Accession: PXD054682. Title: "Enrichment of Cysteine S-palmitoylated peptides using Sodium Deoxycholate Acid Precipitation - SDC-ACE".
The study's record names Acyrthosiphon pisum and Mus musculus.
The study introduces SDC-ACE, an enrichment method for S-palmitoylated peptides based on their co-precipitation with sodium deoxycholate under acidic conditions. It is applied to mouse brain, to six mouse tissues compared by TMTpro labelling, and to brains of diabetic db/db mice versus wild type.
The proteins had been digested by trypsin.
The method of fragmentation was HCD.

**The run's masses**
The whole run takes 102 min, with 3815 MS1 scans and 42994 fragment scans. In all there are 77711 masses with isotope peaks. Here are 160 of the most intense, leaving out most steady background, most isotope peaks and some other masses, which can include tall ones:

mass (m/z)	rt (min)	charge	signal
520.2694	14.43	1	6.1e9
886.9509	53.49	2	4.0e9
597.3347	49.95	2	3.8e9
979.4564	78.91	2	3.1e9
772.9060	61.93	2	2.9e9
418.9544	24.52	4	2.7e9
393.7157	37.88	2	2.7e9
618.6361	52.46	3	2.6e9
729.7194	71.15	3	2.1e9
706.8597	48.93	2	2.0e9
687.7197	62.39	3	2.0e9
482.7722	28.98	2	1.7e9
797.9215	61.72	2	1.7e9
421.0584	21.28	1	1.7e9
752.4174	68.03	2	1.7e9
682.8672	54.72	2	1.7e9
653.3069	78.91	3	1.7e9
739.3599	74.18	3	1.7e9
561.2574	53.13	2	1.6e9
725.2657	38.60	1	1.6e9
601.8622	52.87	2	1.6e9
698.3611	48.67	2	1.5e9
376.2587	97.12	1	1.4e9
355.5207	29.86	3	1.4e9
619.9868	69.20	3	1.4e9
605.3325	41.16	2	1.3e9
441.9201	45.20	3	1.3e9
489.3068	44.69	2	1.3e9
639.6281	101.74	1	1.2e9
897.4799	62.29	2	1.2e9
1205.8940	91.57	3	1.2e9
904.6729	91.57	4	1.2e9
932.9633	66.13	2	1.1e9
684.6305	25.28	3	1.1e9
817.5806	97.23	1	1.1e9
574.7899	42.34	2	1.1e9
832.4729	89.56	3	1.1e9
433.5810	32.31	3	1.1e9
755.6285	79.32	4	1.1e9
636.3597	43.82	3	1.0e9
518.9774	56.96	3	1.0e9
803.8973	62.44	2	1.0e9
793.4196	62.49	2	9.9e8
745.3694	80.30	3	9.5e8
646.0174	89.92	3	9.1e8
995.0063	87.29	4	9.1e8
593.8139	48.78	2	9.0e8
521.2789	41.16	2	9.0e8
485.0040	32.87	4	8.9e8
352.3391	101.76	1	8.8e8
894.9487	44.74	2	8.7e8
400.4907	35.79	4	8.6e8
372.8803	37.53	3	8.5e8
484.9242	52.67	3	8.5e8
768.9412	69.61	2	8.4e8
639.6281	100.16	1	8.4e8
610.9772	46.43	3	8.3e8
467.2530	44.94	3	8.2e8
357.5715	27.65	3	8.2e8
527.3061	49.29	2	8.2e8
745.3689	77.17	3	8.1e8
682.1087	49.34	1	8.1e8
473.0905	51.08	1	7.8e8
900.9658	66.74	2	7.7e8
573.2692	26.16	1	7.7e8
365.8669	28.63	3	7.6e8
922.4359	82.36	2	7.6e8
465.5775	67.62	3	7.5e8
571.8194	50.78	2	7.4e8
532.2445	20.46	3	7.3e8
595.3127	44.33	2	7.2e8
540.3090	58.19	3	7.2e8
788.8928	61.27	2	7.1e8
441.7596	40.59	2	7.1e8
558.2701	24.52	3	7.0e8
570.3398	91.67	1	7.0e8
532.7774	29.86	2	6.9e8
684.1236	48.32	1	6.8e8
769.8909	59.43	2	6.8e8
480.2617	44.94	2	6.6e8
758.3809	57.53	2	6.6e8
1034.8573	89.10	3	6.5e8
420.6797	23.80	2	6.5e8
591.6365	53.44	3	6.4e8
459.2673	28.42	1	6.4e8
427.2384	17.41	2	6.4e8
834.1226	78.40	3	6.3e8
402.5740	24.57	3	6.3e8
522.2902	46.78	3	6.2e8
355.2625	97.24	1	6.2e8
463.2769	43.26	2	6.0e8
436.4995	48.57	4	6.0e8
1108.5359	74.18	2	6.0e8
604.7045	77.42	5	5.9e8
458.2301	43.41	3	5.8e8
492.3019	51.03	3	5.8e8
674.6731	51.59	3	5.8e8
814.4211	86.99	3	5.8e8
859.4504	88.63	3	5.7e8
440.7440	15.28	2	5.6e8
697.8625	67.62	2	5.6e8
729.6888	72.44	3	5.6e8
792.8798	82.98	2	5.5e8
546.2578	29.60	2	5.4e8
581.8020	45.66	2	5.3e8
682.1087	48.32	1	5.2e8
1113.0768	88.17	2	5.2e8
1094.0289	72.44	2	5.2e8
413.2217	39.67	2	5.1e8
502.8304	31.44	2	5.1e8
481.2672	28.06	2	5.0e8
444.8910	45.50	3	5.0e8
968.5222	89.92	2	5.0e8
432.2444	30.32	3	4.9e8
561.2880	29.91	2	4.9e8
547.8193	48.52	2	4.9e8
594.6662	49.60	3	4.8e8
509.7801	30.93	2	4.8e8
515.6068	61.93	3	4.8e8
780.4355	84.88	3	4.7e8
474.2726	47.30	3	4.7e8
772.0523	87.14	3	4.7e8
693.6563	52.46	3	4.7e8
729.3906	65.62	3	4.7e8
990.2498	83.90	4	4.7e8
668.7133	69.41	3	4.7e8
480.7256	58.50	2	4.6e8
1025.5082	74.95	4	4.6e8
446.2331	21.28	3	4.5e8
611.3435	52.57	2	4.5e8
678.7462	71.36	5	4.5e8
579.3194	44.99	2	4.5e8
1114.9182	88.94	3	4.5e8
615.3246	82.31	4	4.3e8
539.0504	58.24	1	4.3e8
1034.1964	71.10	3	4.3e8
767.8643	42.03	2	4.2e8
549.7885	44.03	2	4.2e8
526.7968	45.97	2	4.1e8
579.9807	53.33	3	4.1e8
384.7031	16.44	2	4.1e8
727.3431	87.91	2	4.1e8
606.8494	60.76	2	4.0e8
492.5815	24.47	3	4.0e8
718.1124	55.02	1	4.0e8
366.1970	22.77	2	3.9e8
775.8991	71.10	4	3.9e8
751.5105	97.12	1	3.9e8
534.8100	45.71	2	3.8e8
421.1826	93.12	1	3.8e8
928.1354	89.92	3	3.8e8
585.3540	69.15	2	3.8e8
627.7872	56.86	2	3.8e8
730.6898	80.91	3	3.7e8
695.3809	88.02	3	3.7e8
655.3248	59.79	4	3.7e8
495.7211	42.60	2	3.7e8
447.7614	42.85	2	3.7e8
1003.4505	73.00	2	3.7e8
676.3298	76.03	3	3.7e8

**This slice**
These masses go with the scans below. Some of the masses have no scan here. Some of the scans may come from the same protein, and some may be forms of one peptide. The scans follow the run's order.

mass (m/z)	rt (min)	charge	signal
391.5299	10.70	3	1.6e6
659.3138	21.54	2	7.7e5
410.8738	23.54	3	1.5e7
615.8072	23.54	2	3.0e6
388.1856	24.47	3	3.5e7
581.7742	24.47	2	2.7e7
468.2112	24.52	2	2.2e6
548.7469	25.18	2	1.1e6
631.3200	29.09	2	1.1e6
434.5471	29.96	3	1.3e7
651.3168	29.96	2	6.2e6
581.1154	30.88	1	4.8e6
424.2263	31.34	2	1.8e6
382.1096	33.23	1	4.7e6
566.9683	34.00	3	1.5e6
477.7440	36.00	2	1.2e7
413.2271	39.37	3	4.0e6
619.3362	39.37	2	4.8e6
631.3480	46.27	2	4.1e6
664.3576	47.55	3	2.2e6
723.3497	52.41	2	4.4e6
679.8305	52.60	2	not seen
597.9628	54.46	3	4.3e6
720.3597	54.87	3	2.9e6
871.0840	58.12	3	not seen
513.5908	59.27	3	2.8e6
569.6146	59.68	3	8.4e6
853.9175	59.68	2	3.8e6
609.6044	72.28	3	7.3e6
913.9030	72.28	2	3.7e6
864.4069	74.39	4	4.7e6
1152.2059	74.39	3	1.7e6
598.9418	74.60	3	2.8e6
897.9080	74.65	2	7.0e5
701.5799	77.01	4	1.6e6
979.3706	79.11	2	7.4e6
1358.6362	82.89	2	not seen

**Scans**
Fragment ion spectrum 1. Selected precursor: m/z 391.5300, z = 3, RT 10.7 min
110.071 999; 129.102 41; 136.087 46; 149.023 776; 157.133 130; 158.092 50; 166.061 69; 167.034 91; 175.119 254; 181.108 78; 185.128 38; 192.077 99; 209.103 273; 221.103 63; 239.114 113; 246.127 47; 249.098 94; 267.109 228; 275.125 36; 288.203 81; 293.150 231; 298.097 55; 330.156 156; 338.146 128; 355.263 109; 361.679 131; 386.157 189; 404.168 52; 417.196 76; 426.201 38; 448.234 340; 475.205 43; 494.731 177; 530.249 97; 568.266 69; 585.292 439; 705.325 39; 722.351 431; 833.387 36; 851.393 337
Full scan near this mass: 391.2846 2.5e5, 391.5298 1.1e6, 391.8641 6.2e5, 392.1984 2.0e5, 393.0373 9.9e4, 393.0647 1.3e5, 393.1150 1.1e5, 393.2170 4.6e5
Labelled peaks: 175.119 y1 +R, 288.203 y2 +L, 448.234 y3 +C[+57.0215], 585.292 y4 +H, 293.150 y4++, 722.351 y5 +H, 361.679 y5++, 851.393 y6 +E, 426.201 y6++, 494.731 y7++ +H, 330.156 y7+++, 530.249 y8++ +A, 185.128 b2 +LA, 158.092 y1-NH3, 568.266 y4-NH3, 705.325 y5-NH3, 833.387 y6-H2O, 417.196 y6-H2O++, 157.133 a2, 181.108 int. AH-CO, 209.103 int. AH, 239.114 int. HE-CO, 249.098 int. HE-H2O, 267.109 int. HE, 275.125 int. HH, 298.097 int. HC[+57.0215], 338.146 int. AHE, 386.157 int. HEH-H2O, 404.168 int. HEH, 475.205 int. AHEH, 110.071 immonium H
Proposed peptides: {"LAHEHHC[+57.0215]LR": 0.99}

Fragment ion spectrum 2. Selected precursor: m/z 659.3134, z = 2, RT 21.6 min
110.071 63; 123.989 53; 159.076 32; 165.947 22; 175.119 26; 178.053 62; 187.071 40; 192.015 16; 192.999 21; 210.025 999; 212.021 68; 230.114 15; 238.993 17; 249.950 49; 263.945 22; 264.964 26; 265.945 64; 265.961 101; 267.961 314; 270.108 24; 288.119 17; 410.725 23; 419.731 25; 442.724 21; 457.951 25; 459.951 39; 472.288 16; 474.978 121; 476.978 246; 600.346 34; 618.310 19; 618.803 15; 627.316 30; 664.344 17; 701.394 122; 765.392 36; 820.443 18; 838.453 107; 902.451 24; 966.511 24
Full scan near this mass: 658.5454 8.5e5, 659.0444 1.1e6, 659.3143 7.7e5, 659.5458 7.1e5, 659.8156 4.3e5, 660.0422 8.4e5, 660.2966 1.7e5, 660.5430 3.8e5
Labelled peaks: 175.119 y1 +R, 664.344 y5, 765.392 y6 +T, 902.451 y7 +H, 187.071 b2 +DA, 288.119 b3 +T, 472.288 y4-CH4SO, 600.346 y5-CH4SO, 701.394 y6-CH4SO, 838.453 y7-CH4SO, 442.724 y7-H2O++, 966.511 y8-CH4SO, 270.108 b3-H2O, 159.076 a2, 627.316 precursor-CH4SO++, 110.071 immonium H
Proposed peptides: {"DATQHTQTLM[+15.9949]R": 0.90}

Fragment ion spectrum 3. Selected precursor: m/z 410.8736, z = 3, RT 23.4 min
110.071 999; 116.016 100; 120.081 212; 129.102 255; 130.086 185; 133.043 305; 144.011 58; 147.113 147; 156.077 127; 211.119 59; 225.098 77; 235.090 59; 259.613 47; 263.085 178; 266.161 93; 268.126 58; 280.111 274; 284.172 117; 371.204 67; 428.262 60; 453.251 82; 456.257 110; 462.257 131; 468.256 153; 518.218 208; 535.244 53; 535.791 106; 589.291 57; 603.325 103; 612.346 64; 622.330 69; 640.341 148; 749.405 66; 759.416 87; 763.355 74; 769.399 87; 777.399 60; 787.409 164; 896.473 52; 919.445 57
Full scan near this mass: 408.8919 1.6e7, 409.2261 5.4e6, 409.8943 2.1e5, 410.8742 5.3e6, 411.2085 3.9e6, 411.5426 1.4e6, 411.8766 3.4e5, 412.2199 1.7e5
Labelled peaks: 147.113 y1 +K, 284.172 y2 +H, 371.204 y3 +S, 468.256 y4 +P, 462.257 y8++, 535.791 y9++ +F, 535.244 b4, 268.126 b4++, 763.355 b6 +VE, 129.102 y1-H2O, 130.086 y1-NH3, 266.161 y2-H2O, 453.251 y8-H2O++, 518.218 b4-NH3, 259.613 b4-NH3++, 133.043 a1, 280.111 a2, 225.098 int. SH, 456.257 int. ARVE, 110.071 immonium H, 120.081 immonium F
Proposed peptides: {"C[+57.0215]FARVEPSHK": 0.99}

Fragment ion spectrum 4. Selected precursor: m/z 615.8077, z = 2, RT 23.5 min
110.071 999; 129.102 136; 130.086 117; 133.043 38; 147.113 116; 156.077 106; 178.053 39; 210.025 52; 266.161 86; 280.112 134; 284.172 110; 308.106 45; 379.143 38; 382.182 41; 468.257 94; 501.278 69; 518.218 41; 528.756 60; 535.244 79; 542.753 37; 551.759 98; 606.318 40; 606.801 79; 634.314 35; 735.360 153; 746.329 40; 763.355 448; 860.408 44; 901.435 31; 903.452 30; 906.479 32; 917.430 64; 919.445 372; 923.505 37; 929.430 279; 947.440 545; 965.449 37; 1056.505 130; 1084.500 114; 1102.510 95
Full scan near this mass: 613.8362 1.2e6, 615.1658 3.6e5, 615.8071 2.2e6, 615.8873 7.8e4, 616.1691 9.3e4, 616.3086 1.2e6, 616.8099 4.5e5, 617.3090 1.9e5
Same neutral mass as scan 3, in a different charge state and at about the same time. Recurring here: that scan's b4, b6, y1, y2 and y4.
Labelled peaks: 147.113 y1 +K, 284.172 y2 +H, 468.257 y4 +PS, 923.505 y8, 308.106 b2 +C[+57.0215]F, 379.143 b3 +A, 535.244 b4 +R, 634.314 b5 +V, 763.355 b6 +E, 382.182 b6++, 860.408 b7 +P, 947.440 b8 +S, 1084.500 b9 +H, 542.753 b9++, 129.102 y1-H2O, 130.086 y1-NH3, 266.161 y2-H2O, 906.479 y8-NH3, 518.218 b4-NH3, 746.329 b6-NH3, 929.430 b8-H2O, 133.043 a1, 280.112 a2, 606.318 a5, 735.360 a6, 919.445 a8, 1056.505 a9, 606.801 precursor-H2O++, 110.071 immonium H
Proposed peptides: {"C[+57.0215]FARVEPSHK": 0.99}

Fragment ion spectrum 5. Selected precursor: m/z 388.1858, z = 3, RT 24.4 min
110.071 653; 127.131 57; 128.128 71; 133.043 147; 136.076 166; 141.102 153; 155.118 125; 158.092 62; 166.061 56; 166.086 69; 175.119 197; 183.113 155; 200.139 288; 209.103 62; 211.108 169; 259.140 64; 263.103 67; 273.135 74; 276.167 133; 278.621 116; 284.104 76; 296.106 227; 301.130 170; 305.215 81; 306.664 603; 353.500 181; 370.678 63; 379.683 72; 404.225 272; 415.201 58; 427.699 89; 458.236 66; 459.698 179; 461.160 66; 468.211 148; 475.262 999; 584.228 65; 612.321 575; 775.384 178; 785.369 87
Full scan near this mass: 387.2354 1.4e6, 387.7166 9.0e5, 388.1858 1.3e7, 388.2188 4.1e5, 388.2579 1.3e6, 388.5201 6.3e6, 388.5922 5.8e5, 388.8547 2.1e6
Labelled peaks: 175.119 y1 +R, 276.167 y2 +T, 404.225 y3 +Q, 475.262 y4 +A, 612.321 y5 +H, 306.664 y5++, 775.384 y6 +Y, 468.211 y7++ +C[+57.0215], 158.092 y1-NH3, 259.140 y2-NH3, 458.236 y4-NH3, 379.683 y6-NH3++, 459.698 y7-NH3++, 211.108 b2-NH3, 200.139 a2, 209.103 int. HA, 273.135 int. YH-CO, 301.130 int. YH, 461.160 int. C[+57.0215]YH, 110.071 immonium H, 133.043 immonium C(cam), 136.076 immonium Y
Proposed peptides: {"NLC[+57.0215]YHAQTR": 0.99}

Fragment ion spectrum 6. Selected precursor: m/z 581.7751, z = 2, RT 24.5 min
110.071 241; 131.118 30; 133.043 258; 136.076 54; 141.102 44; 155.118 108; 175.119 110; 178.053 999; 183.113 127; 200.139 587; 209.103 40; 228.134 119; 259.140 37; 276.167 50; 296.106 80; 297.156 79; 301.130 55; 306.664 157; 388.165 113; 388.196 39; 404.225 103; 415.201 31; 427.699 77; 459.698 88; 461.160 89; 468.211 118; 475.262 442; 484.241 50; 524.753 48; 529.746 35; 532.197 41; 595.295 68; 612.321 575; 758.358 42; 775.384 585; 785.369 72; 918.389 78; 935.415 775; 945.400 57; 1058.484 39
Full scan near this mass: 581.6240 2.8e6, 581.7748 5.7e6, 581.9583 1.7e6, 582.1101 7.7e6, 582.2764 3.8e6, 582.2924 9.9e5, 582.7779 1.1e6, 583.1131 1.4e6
Same neutral mass as scan 5, in a different charge state and at about the same time. Shared peaks include that scan's y1, y2, y3, y4, y5, y5++, y6 and y7++.
Labelled peaks: 175.119 y1 +R, 276.167 y2 +T, 404.225 y3 +Q, 475.262 y4 +A, 612.321 y5 +H, 306.664 y5++, 775.384 y6 +Y, 388.196 y6++, 935.415 y7 +C[+57.0215], 468.211 y7++, 524.753 y8++ +L, 228.134 b2 +NL, 388.165 b3 +C[+57.0215], 259.140 y2-NH3, 595.295 y5-NH3, 758.358 y6-NH3, 918.389 y7-NH3, 459.698 y7-NH3++, 200.139 a2, 209.103 int. HA, 301.130 int. YH, 461.160 int. C[+57.0215]YH, 532.197 int. C[+57.0215]YHA, 110.071 immonium H, 133.043 immonium C(cam), 136.076 immonium Y
Proposed peptides: {"NLC[+57.0215]YHAQTR": 0.99}

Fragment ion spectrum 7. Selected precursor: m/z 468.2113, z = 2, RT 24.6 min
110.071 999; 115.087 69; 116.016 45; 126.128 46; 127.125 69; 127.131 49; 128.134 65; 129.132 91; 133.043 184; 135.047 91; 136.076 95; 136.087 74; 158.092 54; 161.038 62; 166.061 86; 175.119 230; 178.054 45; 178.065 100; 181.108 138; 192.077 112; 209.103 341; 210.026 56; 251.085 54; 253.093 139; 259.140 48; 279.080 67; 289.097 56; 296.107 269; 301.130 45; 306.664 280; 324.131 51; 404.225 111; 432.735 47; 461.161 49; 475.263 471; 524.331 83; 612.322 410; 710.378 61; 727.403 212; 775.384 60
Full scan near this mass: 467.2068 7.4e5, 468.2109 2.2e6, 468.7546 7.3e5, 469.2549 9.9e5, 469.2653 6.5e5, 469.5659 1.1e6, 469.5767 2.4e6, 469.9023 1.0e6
Compared with scan 5, the neutral mass is about 227.13 Da lighter. Recurring here: scan 5's y1, y3, y4, y5, y5++ and y6.
Labelled peaks: 175.119 y1 +R, 404.225 y3 +QT, 475.263 y4 +A, 612.322 y5 +H, 306.664 y5++, 775.384 y6 +Y, 461.161 b3 +C[+57.0215]YH, 158.092 y1-NH3, 259.140 y2-NH3, 133.043 a1, 296.107 a2, 181.108 int. HA-CO, 209.103 int. HA, 301.130 int. YH, 110.071 immonium H, 136.076 immonium Y
Proposed peptides: {"C[+57.0215]YHAQTR": 0.99}

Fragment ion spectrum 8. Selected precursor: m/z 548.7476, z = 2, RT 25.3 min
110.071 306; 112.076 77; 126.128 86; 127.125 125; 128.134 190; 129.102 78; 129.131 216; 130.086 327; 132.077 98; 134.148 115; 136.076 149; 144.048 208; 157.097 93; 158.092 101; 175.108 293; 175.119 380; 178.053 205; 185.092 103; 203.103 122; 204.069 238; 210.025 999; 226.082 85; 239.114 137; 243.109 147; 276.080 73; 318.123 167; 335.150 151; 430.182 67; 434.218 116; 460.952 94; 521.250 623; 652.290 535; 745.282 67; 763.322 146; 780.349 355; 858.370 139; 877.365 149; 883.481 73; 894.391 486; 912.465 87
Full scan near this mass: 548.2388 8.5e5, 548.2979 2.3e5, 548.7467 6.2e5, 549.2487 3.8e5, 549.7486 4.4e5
Labelled peaks: 175.119 y1 +R, 335.150 y2 +C[+57.0215], 434.218 y3 +V, 521.250 y4 +S, 652.290 y5 +M, 780.349 y6 +Q, 894.391 y7 +N, 203.103 b2 +TT, 158.092 y1-NH3, 318.123 y2-NH3, 763.322 y6-NH3, 877.365 y7-NH3, 185.092 b2-H2O, 175.108 a2, 243.109 int. NQ
Proposed peptides: {"TTNQMSVC[+57.0215]R": 0.99}

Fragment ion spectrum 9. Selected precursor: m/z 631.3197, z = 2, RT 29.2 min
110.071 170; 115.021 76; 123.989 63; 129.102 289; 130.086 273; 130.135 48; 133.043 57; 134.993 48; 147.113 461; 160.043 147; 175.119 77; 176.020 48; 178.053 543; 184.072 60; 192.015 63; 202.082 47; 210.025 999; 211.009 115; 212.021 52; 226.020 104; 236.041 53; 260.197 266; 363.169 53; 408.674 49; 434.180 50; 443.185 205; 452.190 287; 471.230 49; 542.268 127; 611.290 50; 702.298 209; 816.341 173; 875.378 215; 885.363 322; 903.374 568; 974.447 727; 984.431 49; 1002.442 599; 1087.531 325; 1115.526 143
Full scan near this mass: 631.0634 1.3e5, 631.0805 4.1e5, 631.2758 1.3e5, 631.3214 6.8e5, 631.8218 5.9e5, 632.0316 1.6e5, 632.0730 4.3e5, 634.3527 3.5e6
Labelled peaks: 147.113 y1 +K, 260.197 y2 +I, 471.230 b4, 542.268 b5 +A, 702.298 b6 +C[+57.0215], 816.341 b7 +N, 408.674 b7++, 903.374 b8 +S, 452.190 b8++, 1002.442 b9 +V, 1115.526 b10 +I, 129.102 y1-H2O, 130.086 y1-NH3, 885.363 b8-H2O, 443.185 b8-H2O++, 984.431 b9-H2O, 875.378 a8, 974.447 a9, 1087.531 a10, 184.072 int. NS-H2O, 202.082 int. NS, 133.043 immonium C(cam)
Proposed peptides: {"ERANAC[+57.0215]NSVIK": 0.99}

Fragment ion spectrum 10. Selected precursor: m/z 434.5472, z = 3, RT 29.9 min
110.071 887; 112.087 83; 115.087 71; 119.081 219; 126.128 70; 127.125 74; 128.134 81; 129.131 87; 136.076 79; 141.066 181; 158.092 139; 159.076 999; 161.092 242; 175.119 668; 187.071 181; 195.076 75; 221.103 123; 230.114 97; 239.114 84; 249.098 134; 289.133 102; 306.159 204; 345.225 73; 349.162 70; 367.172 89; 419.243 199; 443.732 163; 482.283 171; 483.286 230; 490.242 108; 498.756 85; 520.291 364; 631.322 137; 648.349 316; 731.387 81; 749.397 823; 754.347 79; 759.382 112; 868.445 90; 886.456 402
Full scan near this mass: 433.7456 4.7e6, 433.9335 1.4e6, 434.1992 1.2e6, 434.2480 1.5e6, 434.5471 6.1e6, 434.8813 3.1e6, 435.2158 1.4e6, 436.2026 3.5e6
Relative to scan 2, this peptide measures about 15.99 Da lighter. Recurring here: scan 2's b2 and y1. Moved by the same mass: that scan's y5 to 648.349, y6 to 749.397, y7 to 886.456.
Labelled peaks: 175.119 y1 +R, 306.159 y2 +M, 419.243 y3 +L, 520.291 y4 +T, 648.349 y5 +Q, 749.397 y6 +T, 886.456 y7 +H, 443.732 y7++, 187.071 b2 +DA, 158.092 y1-NH3, 289.133 y2-NH3, 631.322 y5-NH3, 731.387 y6-H2O, 868.445 y7-H2O, 498.756 y8-H2O++, 159.076 a2, 221.103 int. HT-H2O, 230.114 int. TQ, 239.114 int. HT, 349.162 int. TQH-H2O, 367.172 int. TQH, 110.071 immonium H, 112.087 immonium R-NH3
Proposed peptides: {"DATQHTQTLMR": 0.99}

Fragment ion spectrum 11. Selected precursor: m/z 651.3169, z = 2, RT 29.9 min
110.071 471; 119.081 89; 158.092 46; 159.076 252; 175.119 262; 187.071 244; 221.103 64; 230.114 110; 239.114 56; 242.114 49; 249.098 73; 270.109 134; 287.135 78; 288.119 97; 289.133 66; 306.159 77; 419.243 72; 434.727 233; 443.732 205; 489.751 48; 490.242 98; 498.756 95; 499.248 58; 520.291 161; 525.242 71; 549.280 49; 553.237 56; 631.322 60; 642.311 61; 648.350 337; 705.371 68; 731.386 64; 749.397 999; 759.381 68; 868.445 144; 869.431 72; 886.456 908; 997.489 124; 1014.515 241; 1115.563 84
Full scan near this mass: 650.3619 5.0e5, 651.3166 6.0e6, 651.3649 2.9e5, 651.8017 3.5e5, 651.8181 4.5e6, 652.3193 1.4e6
The same neutral mass as scan 10, at another charge and at about the same time. The peaks in common include scan 10's y1, y2, y3, y4, y5, y6, y7 and y7++.
Labelled peaks: 175.119 y1 +R, 306.159 y2 +M, 419.243 y3 +L, 520.291 y4 +T, 648.350 y5 +Q, 749.397 y6 +T, 886.456 y7 +H, 443.732 y7++, 1014.515 y8 +Q, 1115.563 y9 +T, 187.071 b2 +DA, 288.119 b3 +T, 553.237 b5 +QH, 158.092 y1-NH3, 289.133 y2-NH3, 631.322 y5-NH3, 731.386 y6-H2O, 868.445 y7-H2O, 869.431 y7-NH3, 434.727 y7-H2O++, 997.489 y8-NH3, 498.756 y8-H2O++, 499.248 y8-NH3++, 549.280 y9-H2O++, 270.109 b3-H2O, 159.076 a2, 525.242 a5, 642.311 precursor-H2O++, 221.103 int. HT-H2O, 230.114 int. TQ, 239.114 int. HT, 110.071 immonium H
Proposed peptides: {"DATQHTQTLMR": 0.99}

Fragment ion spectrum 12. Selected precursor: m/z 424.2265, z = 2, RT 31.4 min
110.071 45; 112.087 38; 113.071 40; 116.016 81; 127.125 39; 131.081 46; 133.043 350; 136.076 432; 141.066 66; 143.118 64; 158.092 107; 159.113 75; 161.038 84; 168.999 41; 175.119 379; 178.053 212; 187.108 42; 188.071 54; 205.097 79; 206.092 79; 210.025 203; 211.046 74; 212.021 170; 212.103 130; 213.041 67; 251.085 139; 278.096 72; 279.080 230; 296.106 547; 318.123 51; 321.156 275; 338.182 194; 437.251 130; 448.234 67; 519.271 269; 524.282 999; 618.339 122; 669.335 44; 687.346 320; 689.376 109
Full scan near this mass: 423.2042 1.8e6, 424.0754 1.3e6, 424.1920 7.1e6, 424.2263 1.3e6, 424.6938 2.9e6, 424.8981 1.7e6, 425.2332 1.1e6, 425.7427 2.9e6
Labelled peaks: 175.119 y1 +R, 448.234 y3 +IC[+57.0215], 519.271 y4 +A, 618.339 y5 +V, 689.376 y6 +A, 158.092 y1-NH3, 318.123 y2-NH3, 141.066 b2-H2O, 212.103 b3-H2O, 131.081 a2, 112.087 immonium R-NH3, 133.043 immonium C(cam)
Proposed peptides: {"GTAVAIC[+57.0215]R": 0.99}

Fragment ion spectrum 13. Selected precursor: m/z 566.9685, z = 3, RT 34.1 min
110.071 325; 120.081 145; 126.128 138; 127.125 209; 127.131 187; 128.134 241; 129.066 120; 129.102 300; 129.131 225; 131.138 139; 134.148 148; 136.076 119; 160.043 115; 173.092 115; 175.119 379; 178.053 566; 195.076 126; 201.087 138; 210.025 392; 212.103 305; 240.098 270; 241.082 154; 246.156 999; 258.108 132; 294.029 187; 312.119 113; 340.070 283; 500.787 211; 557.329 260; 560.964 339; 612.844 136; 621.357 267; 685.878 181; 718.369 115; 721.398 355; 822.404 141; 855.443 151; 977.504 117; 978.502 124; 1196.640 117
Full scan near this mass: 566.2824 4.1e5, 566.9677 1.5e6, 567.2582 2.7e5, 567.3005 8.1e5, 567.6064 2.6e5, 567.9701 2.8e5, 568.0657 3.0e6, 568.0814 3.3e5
Labelled peaks: 175.119 y1 +R, 246.156 y2 +A, 500.787 y8++, 557.329 y9++ +L, 621.357 y10++ +Q, 685.878 y11++ +E, 721.398 y12++ +A, 258.108 b2 +QE, 855.443 y7-NH3, 612.844 y10-NH3++, 240.098 b2-H2O, 241.082 b2-NH3, 312.119 b3-NH3, 718.369 b12-H2O++, 560.964 precursor-H2O+++, 173.092 int. EA-CO, 201.087 int. EA
Proposed peptides: {"QEAEQLKNQIRDAR": 0.99}

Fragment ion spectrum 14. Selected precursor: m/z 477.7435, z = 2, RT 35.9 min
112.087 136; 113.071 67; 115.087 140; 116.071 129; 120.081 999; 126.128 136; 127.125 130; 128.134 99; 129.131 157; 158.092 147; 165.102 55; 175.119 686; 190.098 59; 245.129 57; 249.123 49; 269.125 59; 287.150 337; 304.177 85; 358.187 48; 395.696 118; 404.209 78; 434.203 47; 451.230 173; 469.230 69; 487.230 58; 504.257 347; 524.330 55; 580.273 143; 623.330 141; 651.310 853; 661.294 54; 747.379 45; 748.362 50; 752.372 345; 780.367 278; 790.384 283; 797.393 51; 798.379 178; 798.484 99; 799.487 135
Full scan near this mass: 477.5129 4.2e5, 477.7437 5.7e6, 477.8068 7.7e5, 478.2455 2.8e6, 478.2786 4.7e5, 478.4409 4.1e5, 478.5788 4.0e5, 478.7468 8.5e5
Labelled peaks: 175.119 y1 +R, 451.230 y3 +FE, 580.273 y4 +E, 651.310 y5 +A, 404.209 y6++ +R, 304.177 b2 +FR, 504.257 b4 +AE, 780.367 b6 +FE, 158.092 y1-NH3, 434.203 y3-NH3, 790.384 y6-NH3, 395.696 y6-NH3++, 287.150 b2-NH3, 358.187 b3-NH3, 487.230 b4-NH3, 752.372 a6, 469.230 precursor-NH3++, 112.087 immonium R-NH3, 120.081 immonium F
Proposed peptides: {"FRAEFER": 0.98}

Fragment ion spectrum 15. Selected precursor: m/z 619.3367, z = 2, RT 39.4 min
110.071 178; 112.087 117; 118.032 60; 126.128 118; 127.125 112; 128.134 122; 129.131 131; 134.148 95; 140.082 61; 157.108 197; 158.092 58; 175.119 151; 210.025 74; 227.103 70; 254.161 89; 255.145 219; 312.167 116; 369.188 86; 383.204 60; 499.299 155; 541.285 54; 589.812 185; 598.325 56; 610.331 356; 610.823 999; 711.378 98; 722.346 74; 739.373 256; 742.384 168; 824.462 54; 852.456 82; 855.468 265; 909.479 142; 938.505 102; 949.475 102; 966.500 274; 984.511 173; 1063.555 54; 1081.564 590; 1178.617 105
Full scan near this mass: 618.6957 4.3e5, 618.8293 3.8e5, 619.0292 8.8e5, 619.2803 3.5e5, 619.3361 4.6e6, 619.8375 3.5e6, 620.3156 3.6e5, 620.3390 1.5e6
Labelled peaks: 175.119 y1 +R, 499.299 y5, 742.384 y8 +GGE, 855.468 y9 +I, 984.511 y10 +E, 1081.564 y11 +P, 541.285 y11++, 254.161 b2 +RP, 383.204 b3 +E, 610.331 b6 +IGG, 739.373 b7 +E, 852.456 b8 +L, 909.479 b9 +G, 966.500 b10 +G, 1063.555 b11 +P, 157.108 y1-H2O, 158.092 y1-NH3, 255.145 y2-NH3, 312.167 y3-NH3, 369.188 y4-NH3, 722.346 b7-NH3, 949.475 b10-NH3, 711.378 a7, 824.462 a8, 938.505 a10, 610.823 precursor-NH3++, 227.103 int. PE, 112.087 immonium R-NH3
Proposed peptides: {"RPEIGGELGGPR": 0.99}

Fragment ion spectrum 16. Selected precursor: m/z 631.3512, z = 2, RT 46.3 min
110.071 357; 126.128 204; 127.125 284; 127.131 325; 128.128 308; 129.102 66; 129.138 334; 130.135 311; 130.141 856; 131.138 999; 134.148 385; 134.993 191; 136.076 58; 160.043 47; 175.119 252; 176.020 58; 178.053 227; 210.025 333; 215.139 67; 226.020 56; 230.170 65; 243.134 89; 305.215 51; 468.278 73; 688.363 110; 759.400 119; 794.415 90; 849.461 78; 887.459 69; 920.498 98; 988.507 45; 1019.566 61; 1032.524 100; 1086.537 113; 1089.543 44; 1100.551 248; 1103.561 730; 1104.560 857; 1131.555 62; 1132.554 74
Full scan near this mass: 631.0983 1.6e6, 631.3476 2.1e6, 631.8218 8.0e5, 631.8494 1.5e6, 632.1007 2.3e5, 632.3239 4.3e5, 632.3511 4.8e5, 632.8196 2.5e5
Labelled peaks: 175.119 y1 +R, 849.461 y7, 920.498 y8 +A, 1019.566 y9 +V, 243.134 b2 +IE, 215.139 a2
Proposed peptides: {"IEVASSVKLC[+57.0215]R": 0.90}

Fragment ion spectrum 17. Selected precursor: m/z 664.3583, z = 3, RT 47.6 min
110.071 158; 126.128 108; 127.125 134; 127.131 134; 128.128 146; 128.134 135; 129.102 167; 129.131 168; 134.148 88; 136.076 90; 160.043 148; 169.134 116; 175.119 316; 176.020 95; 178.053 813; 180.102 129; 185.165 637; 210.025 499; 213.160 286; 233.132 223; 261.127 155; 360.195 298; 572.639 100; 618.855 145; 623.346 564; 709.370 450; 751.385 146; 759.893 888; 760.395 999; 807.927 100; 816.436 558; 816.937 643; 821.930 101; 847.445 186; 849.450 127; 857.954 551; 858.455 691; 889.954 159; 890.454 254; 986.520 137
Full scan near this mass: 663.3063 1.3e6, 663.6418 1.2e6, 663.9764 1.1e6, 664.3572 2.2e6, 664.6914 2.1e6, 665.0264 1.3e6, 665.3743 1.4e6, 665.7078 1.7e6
Labelled peaks: 175.119 y1 +R, 623.346 y11++, 709.370 y13++ +GD, 759.893 y14++ +T, 816.436 y15++ +I, 889.954 y16++ +M[+15.9949], 213.160 b2 +VI, 360.195 b3 +M[+15.9949], 986.520 y9-NH3, 751.385 y14-NH3++, 807.927 y15-NH3++, 857.954 y16-CH4SO++, 185.165 a2, 760.395 y14++ iso1, 816.937 y15++ iso1, 858.455 y16-CH4SO++ iso1, 890.454 y16++ iso1
Proposed peptides: {"VIM[+15.9949]ITGDNKGTAVAIC[+57.0215]RR": 0.90}

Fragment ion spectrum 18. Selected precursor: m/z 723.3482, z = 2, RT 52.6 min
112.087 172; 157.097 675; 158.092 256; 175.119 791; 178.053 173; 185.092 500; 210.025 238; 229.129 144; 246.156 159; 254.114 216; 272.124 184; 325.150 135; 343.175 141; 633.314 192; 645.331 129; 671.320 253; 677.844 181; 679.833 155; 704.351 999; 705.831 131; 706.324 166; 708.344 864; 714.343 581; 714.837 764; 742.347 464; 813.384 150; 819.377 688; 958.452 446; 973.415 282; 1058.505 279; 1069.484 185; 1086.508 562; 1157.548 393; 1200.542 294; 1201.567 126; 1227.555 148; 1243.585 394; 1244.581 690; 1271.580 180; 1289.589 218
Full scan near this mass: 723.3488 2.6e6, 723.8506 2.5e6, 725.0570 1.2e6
Labelled peaks: 175.119 y1 +R, 246.156 y2 +A, 633.314 y5 +C[+57.0215]LN, 704.351 y6 +A, 819.377 y7 +D, 679.833 y12++, 185.092 b2 +SP, 272.124 b3 +S, 742.347 b7, 813.384 b8 +A, 973.415 b9 +C[+57.0215], 1086.508 b10 +L, 1200.542 b11 +N, 1271.580 b12 +A, 158.092 y1-NH3, 229.129 y2-NH3, 343.175 y3-NH3, 958.452 y8-NH3, 1157.548 y10-NH3, 1243.585 y11-H2O, 1244.581 y11-NH3, 671.320 y12-NH3++, 254.114 b3-H2O, 325.150 b4-H2O, 157.097 a2, 1058.505 a10, 714.343 precursor-H2O++, 714.837 precursor-NH3++, 112.087 immonium R-NH3
Proposed peptides: {"SPSAQRDAC[+57.0215]LNAR": 0.99}

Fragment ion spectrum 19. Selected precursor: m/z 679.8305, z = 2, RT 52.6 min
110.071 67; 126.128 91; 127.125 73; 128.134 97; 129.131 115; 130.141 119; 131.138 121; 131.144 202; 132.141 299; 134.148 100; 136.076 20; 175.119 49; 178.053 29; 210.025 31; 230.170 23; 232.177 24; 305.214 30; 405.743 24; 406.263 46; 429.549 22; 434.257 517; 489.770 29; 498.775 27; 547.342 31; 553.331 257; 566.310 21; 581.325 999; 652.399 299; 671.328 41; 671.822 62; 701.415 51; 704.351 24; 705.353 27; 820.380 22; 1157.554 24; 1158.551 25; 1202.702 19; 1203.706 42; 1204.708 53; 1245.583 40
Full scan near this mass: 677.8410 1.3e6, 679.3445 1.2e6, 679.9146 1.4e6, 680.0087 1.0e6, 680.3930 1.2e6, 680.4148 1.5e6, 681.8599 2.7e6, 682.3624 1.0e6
Labelled peaks: 175.119 y1 +R, 704.351 y6, 1157.554 y10-NH3, 671.328 precursor-NH3++, 1158.551 y10-NH3 iso1
Proposed peptides: {"PSAQRDAC[+57.0215]LNAR": 0.60}

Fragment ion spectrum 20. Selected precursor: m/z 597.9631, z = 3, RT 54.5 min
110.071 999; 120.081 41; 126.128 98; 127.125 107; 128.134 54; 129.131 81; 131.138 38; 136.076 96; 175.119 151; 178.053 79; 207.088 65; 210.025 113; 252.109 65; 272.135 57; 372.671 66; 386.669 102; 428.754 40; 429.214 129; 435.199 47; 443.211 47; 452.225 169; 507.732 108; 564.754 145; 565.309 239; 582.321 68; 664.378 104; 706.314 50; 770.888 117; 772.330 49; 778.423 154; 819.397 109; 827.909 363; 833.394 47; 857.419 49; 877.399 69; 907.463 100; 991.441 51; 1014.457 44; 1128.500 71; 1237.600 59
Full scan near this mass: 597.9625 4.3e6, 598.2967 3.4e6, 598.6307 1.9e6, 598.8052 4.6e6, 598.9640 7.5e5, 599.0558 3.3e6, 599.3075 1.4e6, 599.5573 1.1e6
Labelled peaks: 175.119 y1 +R, 452.225 y3 +YN, 565.309 y4 +I, 664.378 y5 +V, 778.423 y6 +N, 907.463 y7 +E, 1237.600 y10 +GC[+57.0215]I, 770.888 y12++ +FR, 827.909 y13++ +N, 252.109 b2 +HN, 772.330 b6, 386.669 b6++, 443.211 b7++ +I, 1014.457 b8 +E, 507.732 b8++, 1128.500 b9 +N, 564.754 b9++, 272.135 y2-NH3, 435.199 y3-NH3, 819.397 y13-NH3++, 110.071 immonium H, 120.081 immonium F, 136.076 immonium Y
Proposed peptides: {"HNFRGC[+57.0215]IENVIYNR": 0.99}

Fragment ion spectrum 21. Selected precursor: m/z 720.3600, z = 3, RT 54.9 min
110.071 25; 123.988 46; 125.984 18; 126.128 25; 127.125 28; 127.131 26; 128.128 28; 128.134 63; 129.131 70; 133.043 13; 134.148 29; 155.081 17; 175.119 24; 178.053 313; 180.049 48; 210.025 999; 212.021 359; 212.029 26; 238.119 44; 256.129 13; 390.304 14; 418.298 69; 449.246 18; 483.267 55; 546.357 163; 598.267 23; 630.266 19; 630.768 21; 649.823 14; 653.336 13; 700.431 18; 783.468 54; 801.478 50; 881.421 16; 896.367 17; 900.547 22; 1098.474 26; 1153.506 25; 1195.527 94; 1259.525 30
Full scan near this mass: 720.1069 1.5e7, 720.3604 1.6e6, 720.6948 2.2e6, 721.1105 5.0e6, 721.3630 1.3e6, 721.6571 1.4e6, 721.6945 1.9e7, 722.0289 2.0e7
Labelled peaks: no ion series assigned
Proposed peptides: no confident match

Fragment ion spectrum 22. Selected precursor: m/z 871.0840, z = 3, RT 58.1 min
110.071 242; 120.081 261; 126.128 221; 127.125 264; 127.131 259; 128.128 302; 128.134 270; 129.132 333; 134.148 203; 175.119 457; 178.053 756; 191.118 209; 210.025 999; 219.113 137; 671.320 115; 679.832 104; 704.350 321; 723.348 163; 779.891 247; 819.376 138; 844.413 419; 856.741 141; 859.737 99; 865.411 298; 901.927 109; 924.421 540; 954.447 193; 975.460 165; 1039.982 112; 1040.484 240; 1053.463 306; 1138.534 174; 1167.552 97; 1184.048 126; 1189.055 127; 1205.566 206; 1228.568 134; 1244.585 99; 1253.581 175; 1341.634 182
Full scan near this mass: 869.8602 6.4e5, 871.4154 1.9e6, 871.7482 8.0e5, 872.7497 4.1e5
Against scan 18, this peptide measures about 1165.55 Da heavier. The peaks in common include that scan's y1, y6, y7 and y12++.
Labelled peaks: 175.119 y1 +R, 704.350 y6, 819.376 y7 +D, 679.832 y12++, 723.348 y13++ +S, 779.891 y14++ +L, 844.413 y15++ +E, 901.927 y16++ +D, 1039.982 y18++ +EF, 219.113 b2 +AF, 924.421 b8, 1053.463 b9 +E, 1253.581 b11 +LS, 954.447 b17++, 1244.585 y11-NH3, 1341.634 y12-NH3, 671.320 y12-NH3++, 191.118 a2, 865.411 precursor-NH3+++, 120.081 immonium F, 1040.484 y18++ iso1
Proposed peptides: {"AFTGREFDELSPSAQRDAC[+57.0215]LNAR": 0.99}

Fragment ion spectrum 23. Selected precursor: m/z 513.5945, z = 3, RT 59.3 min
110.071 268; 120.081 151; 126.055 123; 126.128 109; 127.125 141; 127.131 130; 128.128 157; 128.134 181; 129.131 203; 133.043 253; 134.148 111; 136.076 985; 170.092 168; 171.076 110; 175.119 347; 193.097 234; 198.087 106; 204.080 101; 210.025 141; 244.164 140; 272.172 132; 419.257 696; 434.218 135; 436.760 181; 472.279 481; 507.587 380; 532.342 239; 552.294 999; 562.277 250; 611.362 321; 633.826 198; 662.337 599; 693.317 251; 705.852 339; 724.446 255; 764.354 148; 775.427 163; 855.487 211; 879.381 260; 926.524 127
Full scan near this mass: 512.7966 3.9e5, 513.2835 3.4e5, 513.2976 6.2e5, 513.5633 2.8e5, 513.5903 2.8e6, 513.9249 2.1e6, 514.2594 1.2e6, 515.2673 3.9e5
Labelled peaks: 175.119 y1 +R, 272.172 y2 +P, 436.760 y7++, 472.279 y8++ +A, 552.294 y9++ +C[+57.0215], 633.826 y10++ +Y, 662.337 y11++ +G, 705.852 y12++ +S, 611.362 y5-NH3, 724.446 y6-NH3, 855.487 y7-NH3, 926.524 y8-NH3, 198.087 b2-H2O, 507.587 precursor-H2O+++, 133.043 immonium C(cam), 136.076 immonium Y
Proposed peptides: {"QSGYC[+57.0215]AMISRIPR": 0.90}

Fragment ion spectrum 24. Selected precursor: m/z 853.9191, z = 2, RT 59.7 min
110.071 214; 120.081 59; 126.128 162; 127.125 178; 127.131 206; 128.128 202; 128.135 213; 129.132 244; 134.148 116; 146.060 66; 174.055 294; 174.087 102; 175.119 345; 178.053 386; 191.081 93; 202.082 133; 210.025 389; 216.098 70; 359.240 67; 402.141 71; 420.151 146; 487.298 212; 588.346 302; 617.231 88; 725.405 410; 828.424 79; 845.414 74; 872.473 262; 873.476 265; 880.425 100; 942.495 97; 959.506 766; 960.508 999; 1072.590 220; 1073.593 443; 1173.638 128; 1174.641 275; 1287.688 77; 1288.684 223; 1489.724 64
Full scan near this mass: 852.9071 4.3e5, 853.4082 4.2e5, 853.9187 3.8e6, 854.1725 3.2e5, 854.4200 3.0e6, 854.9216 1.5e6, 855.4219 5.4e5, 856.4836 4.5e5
Labelled peaks: 175.119 y1 +R, 359.240 y3 +AL, 487.298 y5 +GA, 588.346 y6 +T, 725.405 y7 +H, 872.473 y8 +F, 959.506 y9 +S, 1072.590 y10 +I, 1173.638 y11 +T, 1287.688 y12 +N, 202.082 b2 +NS, 420.151 b3 +W[+31.9898], 402.141 b3-H2O, 617.231 b5-H2O, 174.087 a2, 216.098 int. NT, 110.071 immonium H, 120.081 immonium F, 873.476 y8 iso1
Proposed peptides: {"NSW[+31.9898]NTISFHTGAALR": 0.90}

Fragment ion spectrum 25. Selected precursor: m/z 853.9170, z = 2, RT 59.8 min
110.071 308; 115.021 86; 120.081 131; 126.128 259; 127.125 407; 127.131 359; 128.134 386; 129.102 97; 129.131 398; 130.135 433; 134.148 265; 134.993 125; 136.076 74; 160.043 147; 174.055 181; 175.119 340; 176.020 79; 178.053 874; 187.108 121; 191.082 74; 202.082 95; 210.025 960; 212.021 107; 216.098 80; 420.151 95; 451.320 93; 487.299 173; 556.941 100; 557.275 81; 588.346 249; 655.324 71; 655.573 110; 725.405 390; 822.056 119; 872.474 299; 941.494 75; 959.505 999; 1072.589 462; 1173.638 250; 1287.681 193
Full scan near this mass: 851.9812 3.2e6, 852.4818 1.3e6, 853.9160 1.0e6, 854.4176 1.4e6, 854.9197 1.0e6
Same precursor as scan 24 and at about the same time. The peaks in common include scan 24's y5, y6, y7, y8, y9, y10, y11 and y12.
Labelled peaks: 175.119 y1 +R, 487.299 y5, 588.346 y6 +T, 725.405 y7 +H, 872.474 y8 +F, 959.505 y9 +S, 1072.589 y10 +I, 1173.638 y11 +T, 1287.681 y12 +N, 202.082 b2 +NS, 420.151 b3 +W[+31.9898], 941.494 y9-H2O, 216.098 int. NT, 110.071 immonium H, 120.081 immonium F
Proposed peptides: {"NSW[+31.9898]NTISFHTGAALR": 0.90}

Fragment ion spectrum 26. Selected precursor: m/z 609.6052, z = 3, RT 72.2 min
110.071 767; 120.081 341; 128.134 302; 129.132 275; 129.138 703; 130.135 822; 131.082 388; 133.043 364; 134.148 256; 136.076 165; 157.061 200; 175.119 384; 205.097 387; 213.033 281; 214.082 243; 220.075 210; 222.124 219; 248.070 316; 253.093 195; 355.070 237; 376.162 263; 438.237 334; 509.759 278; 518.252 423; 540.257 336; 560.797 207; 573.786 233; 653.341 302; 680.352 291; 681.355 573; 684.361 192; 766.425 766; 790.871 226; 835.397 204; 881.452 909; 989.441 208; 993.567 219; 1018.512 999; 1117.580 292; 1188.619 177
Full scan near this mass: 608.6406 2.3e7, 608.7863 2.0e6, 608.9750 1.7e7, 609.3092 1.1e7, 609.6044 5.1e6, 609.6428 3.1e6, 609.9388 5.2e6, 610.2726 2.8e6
Labelled peaks: 175.119 y1 +R, 540.257 y3 +FW[+31.9898], 653.341 y4 +I, 766.425 y5 +L, 881.452 y6 +D, 1018.512 y7 +H, 509.759 y7++, 1117.580 y8 +V, 1188.619 y9 +A, 248.070 b2 +SC[+57.0215], 376.162 y2-NH3, 220.075 a2, 253.093 int. HD, 110.071 immonium H, 120.081 immonium F, 133.043 immonium C(cam)
Proposed peptides: {"SC[+57.0215]GSSC[+57.0215]AVHDLIFW[+31.9898]R": 0.90}

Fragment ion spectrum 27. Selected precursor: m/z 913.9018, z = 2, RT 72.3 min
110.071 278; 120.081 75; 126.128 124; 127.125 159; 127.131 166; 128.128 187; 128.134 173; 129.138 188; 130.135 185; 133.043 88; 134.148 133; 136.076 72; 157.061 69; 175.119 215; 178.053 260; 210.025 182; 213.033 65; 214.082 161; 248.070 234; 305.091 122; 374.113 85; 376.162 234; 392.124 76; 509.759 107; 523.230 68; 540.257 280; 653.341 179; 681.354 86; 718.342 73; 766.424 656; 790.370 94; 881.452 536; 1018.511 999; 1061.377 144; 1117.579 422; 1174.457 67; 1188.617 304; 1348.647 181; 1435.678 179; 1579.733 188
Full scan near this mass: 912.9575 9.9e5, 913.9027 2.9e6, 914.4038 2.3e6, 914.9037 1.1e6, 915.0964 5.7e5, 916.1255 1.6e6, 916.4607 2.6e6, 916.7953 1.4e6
The same neutral mass as scan 26, at another charge and at about the same time. Shared peaks include scan 26's y3, y4, y5, y6, y7, y7++, y8 and y9.
Labelled peaks: 175.119 y1 +R, 540.257 y3 +FW[+31.9898], 653.341 y4 +I, 766.424 y5 +L, 881.452 y6 +D, 1018.511 y7 +H, 509.759 y7++, 1117.579 y8 +V, 1188.617 y9 +A, 1348.647 y10 +C[+57.0215], 1435.678 y11 +S, 718.342 y11++, 1579.733 y13 +GS, 790.370 y13++, 248.070 b2 +SC[+57.0215], 305.091 b3 +G, 392.124 b4 +S, 1061.377 b10, 1174.457 b11 +L, 376.162 y2-NH3, 523.230 y3-NH3, 374.113 b4-H2O, 110.071 immonium H, 120.081 immonium F, 133.043 immonium C(cam)
Proposed peptides: {"SC[+57.0215]GSSC[+57.0215]AVHDLIFW[+31.9898]R": 0.90}

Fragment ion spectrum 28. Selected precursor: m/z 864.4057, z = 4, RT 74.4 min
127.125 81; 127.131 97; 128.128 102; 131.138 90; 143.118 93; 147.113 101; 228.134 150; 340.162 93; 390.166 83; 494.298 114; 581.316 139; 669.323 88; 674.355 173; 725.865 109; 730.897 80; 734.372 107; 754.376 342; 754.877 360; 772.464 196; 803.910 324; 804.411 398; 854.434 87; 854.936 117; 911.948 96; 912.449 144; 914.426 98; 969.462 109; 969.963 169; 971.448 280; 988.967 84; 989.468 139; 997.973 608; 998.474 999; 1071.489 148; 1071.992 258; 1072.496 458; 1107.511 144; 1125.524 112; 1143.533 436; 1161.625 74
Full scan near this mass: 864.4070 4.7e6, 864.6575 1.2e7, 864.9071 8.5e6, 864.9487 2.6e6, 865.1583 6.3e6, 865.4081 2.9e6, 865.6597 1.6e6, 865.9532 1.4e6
Labelled peaks: 147.113 y1 +K, 494.298 y4 +SFL, 914.426 y7 +SW[+31.9898]D, 971.448 y8 +G, 1072.496 y9 +T, 1143.533 y10 +A, 228.134 b3 +AGV, 669.323 b13++, 725.865 b14++ +L, 754.376 b15++ +G, 803.910 b16++ +V, 854.434 b17++ +T, 911.948 b18++ +D, 969.462 b19++ +D, 997.973 b20++ +G, 1071.489 b21++ +M[+15.9949], 1125.524 y10-H2O, 988.967 b20-H2O++, 989.468 b20-NH3++, 754.877 b15++ iso1, 804.411 b16++ iso1, 854.936 b17++ iso1, 912.449 b18++ iso1, 969.963 b19++ iso1, 998.474 b20++ iso1, 1071.992 b21++ iso1
Proposed peptides: {"AGVLAGHDNRVSC[+57.0215]LGVTDDGM[+15.9949]AVATGSW[+31.9898]DSFLK": 0.85}

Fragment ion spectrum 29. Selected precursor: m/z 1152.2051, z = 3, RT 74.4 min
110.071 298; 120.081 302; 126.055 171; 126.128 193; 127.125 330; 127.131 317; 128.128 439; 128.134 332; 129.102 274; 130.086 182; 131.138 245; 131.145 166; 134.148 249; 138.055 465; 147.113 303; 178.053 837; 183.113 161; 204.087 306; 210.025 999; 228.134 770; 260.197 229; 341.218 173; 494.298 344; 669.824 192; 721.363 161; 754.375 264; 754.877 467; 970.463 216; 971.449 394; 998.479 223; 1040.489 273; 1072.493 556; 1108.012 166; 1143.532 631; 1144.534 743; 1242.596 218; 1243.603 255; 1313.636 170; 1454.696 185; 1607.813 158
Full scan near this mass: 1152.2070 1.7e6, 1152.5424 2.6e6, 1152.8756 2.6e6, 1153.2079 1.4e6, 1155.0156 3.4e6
Labelled peaks: 147.113 y1 +K, 260.197 y2 +L, 494.298 y4 +SF, 971.449 y8, 1072.493 y9 +T, 1143.532 y10 +A, 1242.596 y11 +V, 1313.636 y12 +A, 228.134 b3 +AGV, 341.218 b4 +L, 721.363 b8, 754.375 b15++, 129.102 y1-H2O, 130.086 y1-NH3, 110.071 immonium H, 120.081 immonium F, 754.877 b15++ iso1, 1144.534 y10 iso1, 1243.603 y11 iso1
Proposed peptides: {"AGVLAGHDNRVSC[+57.0215]LGVTDDGM[+15.9949]AVATGSW[+31.9898]DSFLK": 0.35}

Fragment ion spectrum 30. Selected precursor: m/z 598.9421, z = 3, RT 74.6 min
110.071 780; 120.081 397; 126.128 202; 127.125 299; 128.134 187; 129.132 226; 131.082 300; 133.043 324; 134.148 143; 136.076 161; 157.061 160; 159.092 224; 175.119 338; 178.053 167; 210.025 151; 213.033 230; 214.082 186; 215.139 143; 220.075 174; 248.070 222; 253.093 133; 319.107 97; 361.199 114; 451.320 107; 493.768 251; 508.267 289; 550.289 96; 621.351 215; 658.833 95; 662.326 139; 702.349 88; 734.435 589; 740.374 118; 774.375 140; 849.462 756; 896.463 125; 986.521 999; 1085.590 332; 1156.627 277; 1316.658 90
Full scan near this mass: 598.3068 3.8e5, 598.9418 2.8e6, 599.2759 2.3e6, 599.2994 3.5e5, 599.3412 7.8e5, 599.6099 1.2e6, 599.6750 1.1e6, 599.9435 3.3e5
Compared with scan 27, the neutral mass is about 31.98 Da lighter. The peaks in common include scan 27's b2 and y1. Shifted by that mass: that scan's y3 to 508.267, y4 to 621.351, y5 to 734.435, y6 to 849.462, y7 to 986.521.
Labelled peaks: 175.119 y1 +R, 361.199 y2 +W, 508.267 y3 +F, 621.351 y4 +I, 734.435 y5 +L, 849.462 y6 +D, 986.521 y7 +H, 493.768 y7++, 1085.590 y8 +V, 1156.627 y9 +A, 1316.658 y10 +C[+57.0215], 658.833 y10++, 702.349 y11++ +S, 774.375 y13++ +GS, 248.070 b2 +SC[+57.0215], 220.075 a2, 253.093 int. HD, 319.107 int. SC[+57.0215]A, 110.071 immonium H, 120.081 immonium F, 133.043 immonium C(cam), 159.092 immonium W
Proposed peptides: {"SC[+57.0215]GSSC[+57.0215]AVHDLIFWR": 0.99}

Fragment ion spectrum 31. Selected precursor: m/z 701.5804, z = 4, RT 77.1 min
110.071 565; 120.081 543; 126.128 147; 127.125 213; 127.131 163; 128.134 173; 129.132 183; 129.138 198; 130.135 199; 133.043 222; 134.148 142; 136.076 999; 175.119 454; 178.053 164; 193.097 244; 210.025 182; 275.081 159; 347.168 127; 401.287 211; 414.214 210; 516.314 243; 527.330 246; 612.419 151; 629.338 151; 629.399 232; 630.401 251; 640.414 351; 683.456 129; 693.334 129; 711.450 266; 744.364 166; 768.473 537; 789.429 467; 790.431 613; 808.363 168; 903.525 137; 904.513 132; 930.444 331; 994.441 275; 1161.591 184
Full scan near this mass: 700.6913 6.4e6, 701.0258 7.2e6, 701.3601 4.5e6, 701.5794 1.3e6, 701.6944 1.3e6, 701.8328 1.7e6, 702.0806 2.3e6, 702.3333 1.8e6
Labelled peaks: 175.119 y1 +R, 347.168 y3 +GD, 693.334 y6 +AM[+15.9949]K, 808.363 y7 +D, 994.441 y8 +W, 527.330 b5, 640.414 b6 +L, 711.450 b7 +A, 768.473 b8 +G, 1161.591 b11 +YDD, 629.338 y6-CH4SO, 744.364 y7-CH4SO, 930.444 y8-CH4SO, 612.419 a6, 683.456 a7, 275.081 int. NC[+57.0215], 414.214 int. NIW, 120.081 immonium F, 133.043 immonium C(cam), 136.076 immonium Y
Proposed peptides: {"SGRLLLAGYDDFNC[+57.0215]NIWDAM[+15.9949]KGDR": 0.90}

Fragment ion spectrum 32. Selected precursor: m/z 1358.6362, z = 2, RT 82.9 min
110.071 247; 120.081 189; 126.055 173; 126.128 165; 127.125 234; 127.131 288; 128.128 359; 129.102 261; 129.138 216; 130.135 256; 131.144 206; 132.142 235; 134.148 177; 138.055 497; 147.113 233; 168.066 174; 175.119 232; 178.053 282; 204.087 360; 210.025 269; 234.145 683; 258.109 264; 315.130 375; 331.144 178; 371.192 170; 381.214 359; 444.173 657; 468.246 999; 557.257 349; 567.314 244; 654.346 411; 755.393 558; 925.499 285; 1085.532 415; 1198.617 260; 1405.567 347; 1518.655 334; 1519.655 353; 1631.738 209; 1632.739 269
Labelled peaks: 147.113 y1 +K, 234.145 y2 +S, 381.214 y3 +F, 468.246 y4 +S, 567.314 y5 +V, 654.346 y6 +S, 755.393 y7 +T, 925.499 y9 +GI, 1085.532 y10 +C[+57.0215], 1198.617 y11 +I, 315.130 b3 +ADQ, 444.173 b4 +E, 557.257 b5 +L, 1405.567 b12, 1518.655 b13 +I, 1631.738 b14 +I, 129.102 y1-H2O, 258.109 int. QE, 331.144 int. IC[+57.0215]G, 371.192 int. QEL, 110.071 immonium H, 120.081 immonium F, 1519.655 b13 iso1, 1632.739 b14 iso1
Proposed peptides: {"ADQELMTYSHDNIIC[+57.0215]GITSVSFSK": 0.99}

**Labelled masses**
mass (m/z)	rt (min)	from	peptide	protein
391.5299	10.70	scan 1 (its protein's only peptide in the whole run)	LAHEHHC[+57.0215]LR	Adcy8 (rests on one peptide)
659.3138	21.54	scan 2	DATQHTQTLM[+15.9949]R	Acox2
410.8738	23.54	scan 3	C[+57.0215]FARVEPSHK	Atp2a2 (or a close relative)
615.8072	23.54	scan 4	C[+57.0215]FARVEPSHK	Atp2a2 (or a close relative)
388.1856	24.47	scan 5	NLC[+57.0215]YHAQTR	Huwe1
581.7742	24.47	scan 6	NLC[+57.0215]YHAQTR	Huwe1
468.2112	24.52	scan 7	C[+57.0215]YHAQTR	Huwe1
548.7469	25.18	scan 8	TTNQMSVC[+57.0215]R	Atp2a2 (or a close relative)
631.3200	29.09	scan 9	ERANAC[+57.0215]NSVIK	Atp2a2
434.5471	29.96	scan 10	DATQHTQTLMR	Acox2
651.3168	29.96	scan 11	DATQHTQTLMR	Acox2
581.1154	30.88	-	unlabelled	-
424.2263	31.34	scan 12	GTAVAIC[+57.0215]R	Atp2a2 (or a close relative)
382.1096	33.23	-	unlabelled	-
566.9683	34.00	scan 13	QEAEQLKNQIRDAR	Gnb1
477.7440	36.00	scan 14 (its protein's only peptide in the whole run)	FRAEFER	Phyh (rests on one peptide)
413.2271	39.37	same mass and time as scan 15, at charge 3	RPEIGGELGGPR	Slc8a1
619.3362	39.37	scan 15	RPEIGGELGGPR	Slc8a1
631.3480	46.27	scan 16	IEVASSVKLC[+57.0215]R	Atp2a2
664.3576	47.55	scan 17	VIM[+15.9949]ITGDNKGTAVAIC[+57.0215]RR	Atp2a2
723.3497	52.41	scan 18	SPSAQRDAC[+57.0215]LNAR	Atp2a2
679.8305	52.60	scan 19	PSAQRDAC[+57.0215]LNAR (uncertain)	Atp2a2, if the peptide is right
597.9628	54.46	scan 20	HNFRGC[+57.0215]IENVIYNR	Cntnap1
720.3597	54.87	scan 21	unlabelled	-
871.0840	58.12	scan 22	AFTGREFDELSPSAQRDAC[+57.0215]LNAR	Atp2a2
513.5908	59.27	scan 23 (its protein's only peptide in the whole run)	QSGYC[+57.0215]AMISRIPR	Ndufaf1 (rests on one peptide)
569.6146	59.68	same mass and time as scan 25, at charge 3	NSW[+31.9898]NTISFHTGAALR	Cntnap1
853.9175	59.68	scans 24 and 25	NSW[+31.9898]NTISFHTGAALR	Cntnap1
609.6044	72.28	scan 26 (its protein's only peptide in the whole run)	SC[+57.0215]GSSC[+57.0215]AVHDLIFW[+31.9898]R	Rtn3 (rests on one peptide)
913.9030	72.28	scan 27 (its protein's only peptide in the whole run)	SC[+57.0215]GSSC[+57.0215]AVHDLIFW[+31.9898]R	Rtn3 (rests on one peptide)
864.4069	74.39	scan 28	AGVLAGHDNRVSC[+57.0215]LGVTDDGM[+15.9949]AVATGSW[+31.9898]DSFLK	Gnb2 (or a close relative)
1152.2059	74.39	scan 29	AGVLAGHDNRVSC[+57.0215]LGVTDDGM[+15.9949]AVATGSW[+31.9898]DSFLK (only a guess)	Gnb2 (or a close relative), if the peptide is right
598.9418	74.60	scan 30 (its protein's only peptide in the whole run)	SC[+57.0215]GSSC[+57.0215]AVHDLIFWR	Rtn3 (rests on one peptide)
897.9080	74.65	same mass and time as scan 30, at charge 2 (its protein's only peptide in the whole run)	SC[+57.0215]GSSC[+57.0215]AVHDLIFWR	Rtn3 (rests on one peptide)
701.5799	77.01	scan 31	SGRLLLAGYDDFNC[+57.0215]NIWDAM[+15.9949]KGDR	Gnb2
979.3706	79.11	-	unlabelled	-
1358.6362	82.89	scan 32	ADQELMTYSHDNIIC[+57.0215]GITSVSFSK	Gnb1

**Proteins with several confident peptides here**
- Scans 3, 4, 8, 9, 12, 16, 17, 18 and 22: 8 peptides of Sarcoplasmic/endoplasmic reticulum calcium ATPase 2 (Atp2a2, O55143). These scans cover residues 357-365, 466-476, 604-614, 620-637 and 651-683 of its 1044 residues. 3 of the peptides could also come from a close relative. Scan 19 may belong here too.
- Scans 5, 6 and 7: 2 peptides of E3 ubiquitin-protein ligase HUWE1 (Huwe1, Q7TMY8). These scans cover residues 3211-3219 of its 4377 residues.
- Scans 13 and 32: 2 peptides of Guanine nucleotide-binding protein G(I)/G(S)/G(T) subunit beta-1 (Gnb1, P62874). These scans cover residues 9-22 and 257-280 of its 340 residues.
- Scans 20, 24 and 25: 2 peptides of Contactin-associated protein 1 (Cntnap1, O54991). These scans cover residues 319-332 and 784-798 of its 1385 residues.
- Scans 28 and 31: 2 peptides of Guanine nucleotide-binding protein G(I)/G(S)/G(T) subunit beta-2 (Gnb2, P62880). These scans cover residues 281-337 of its 340 residues. 1 of the peptides could also come from a close relative. Scan 29 may belong here too.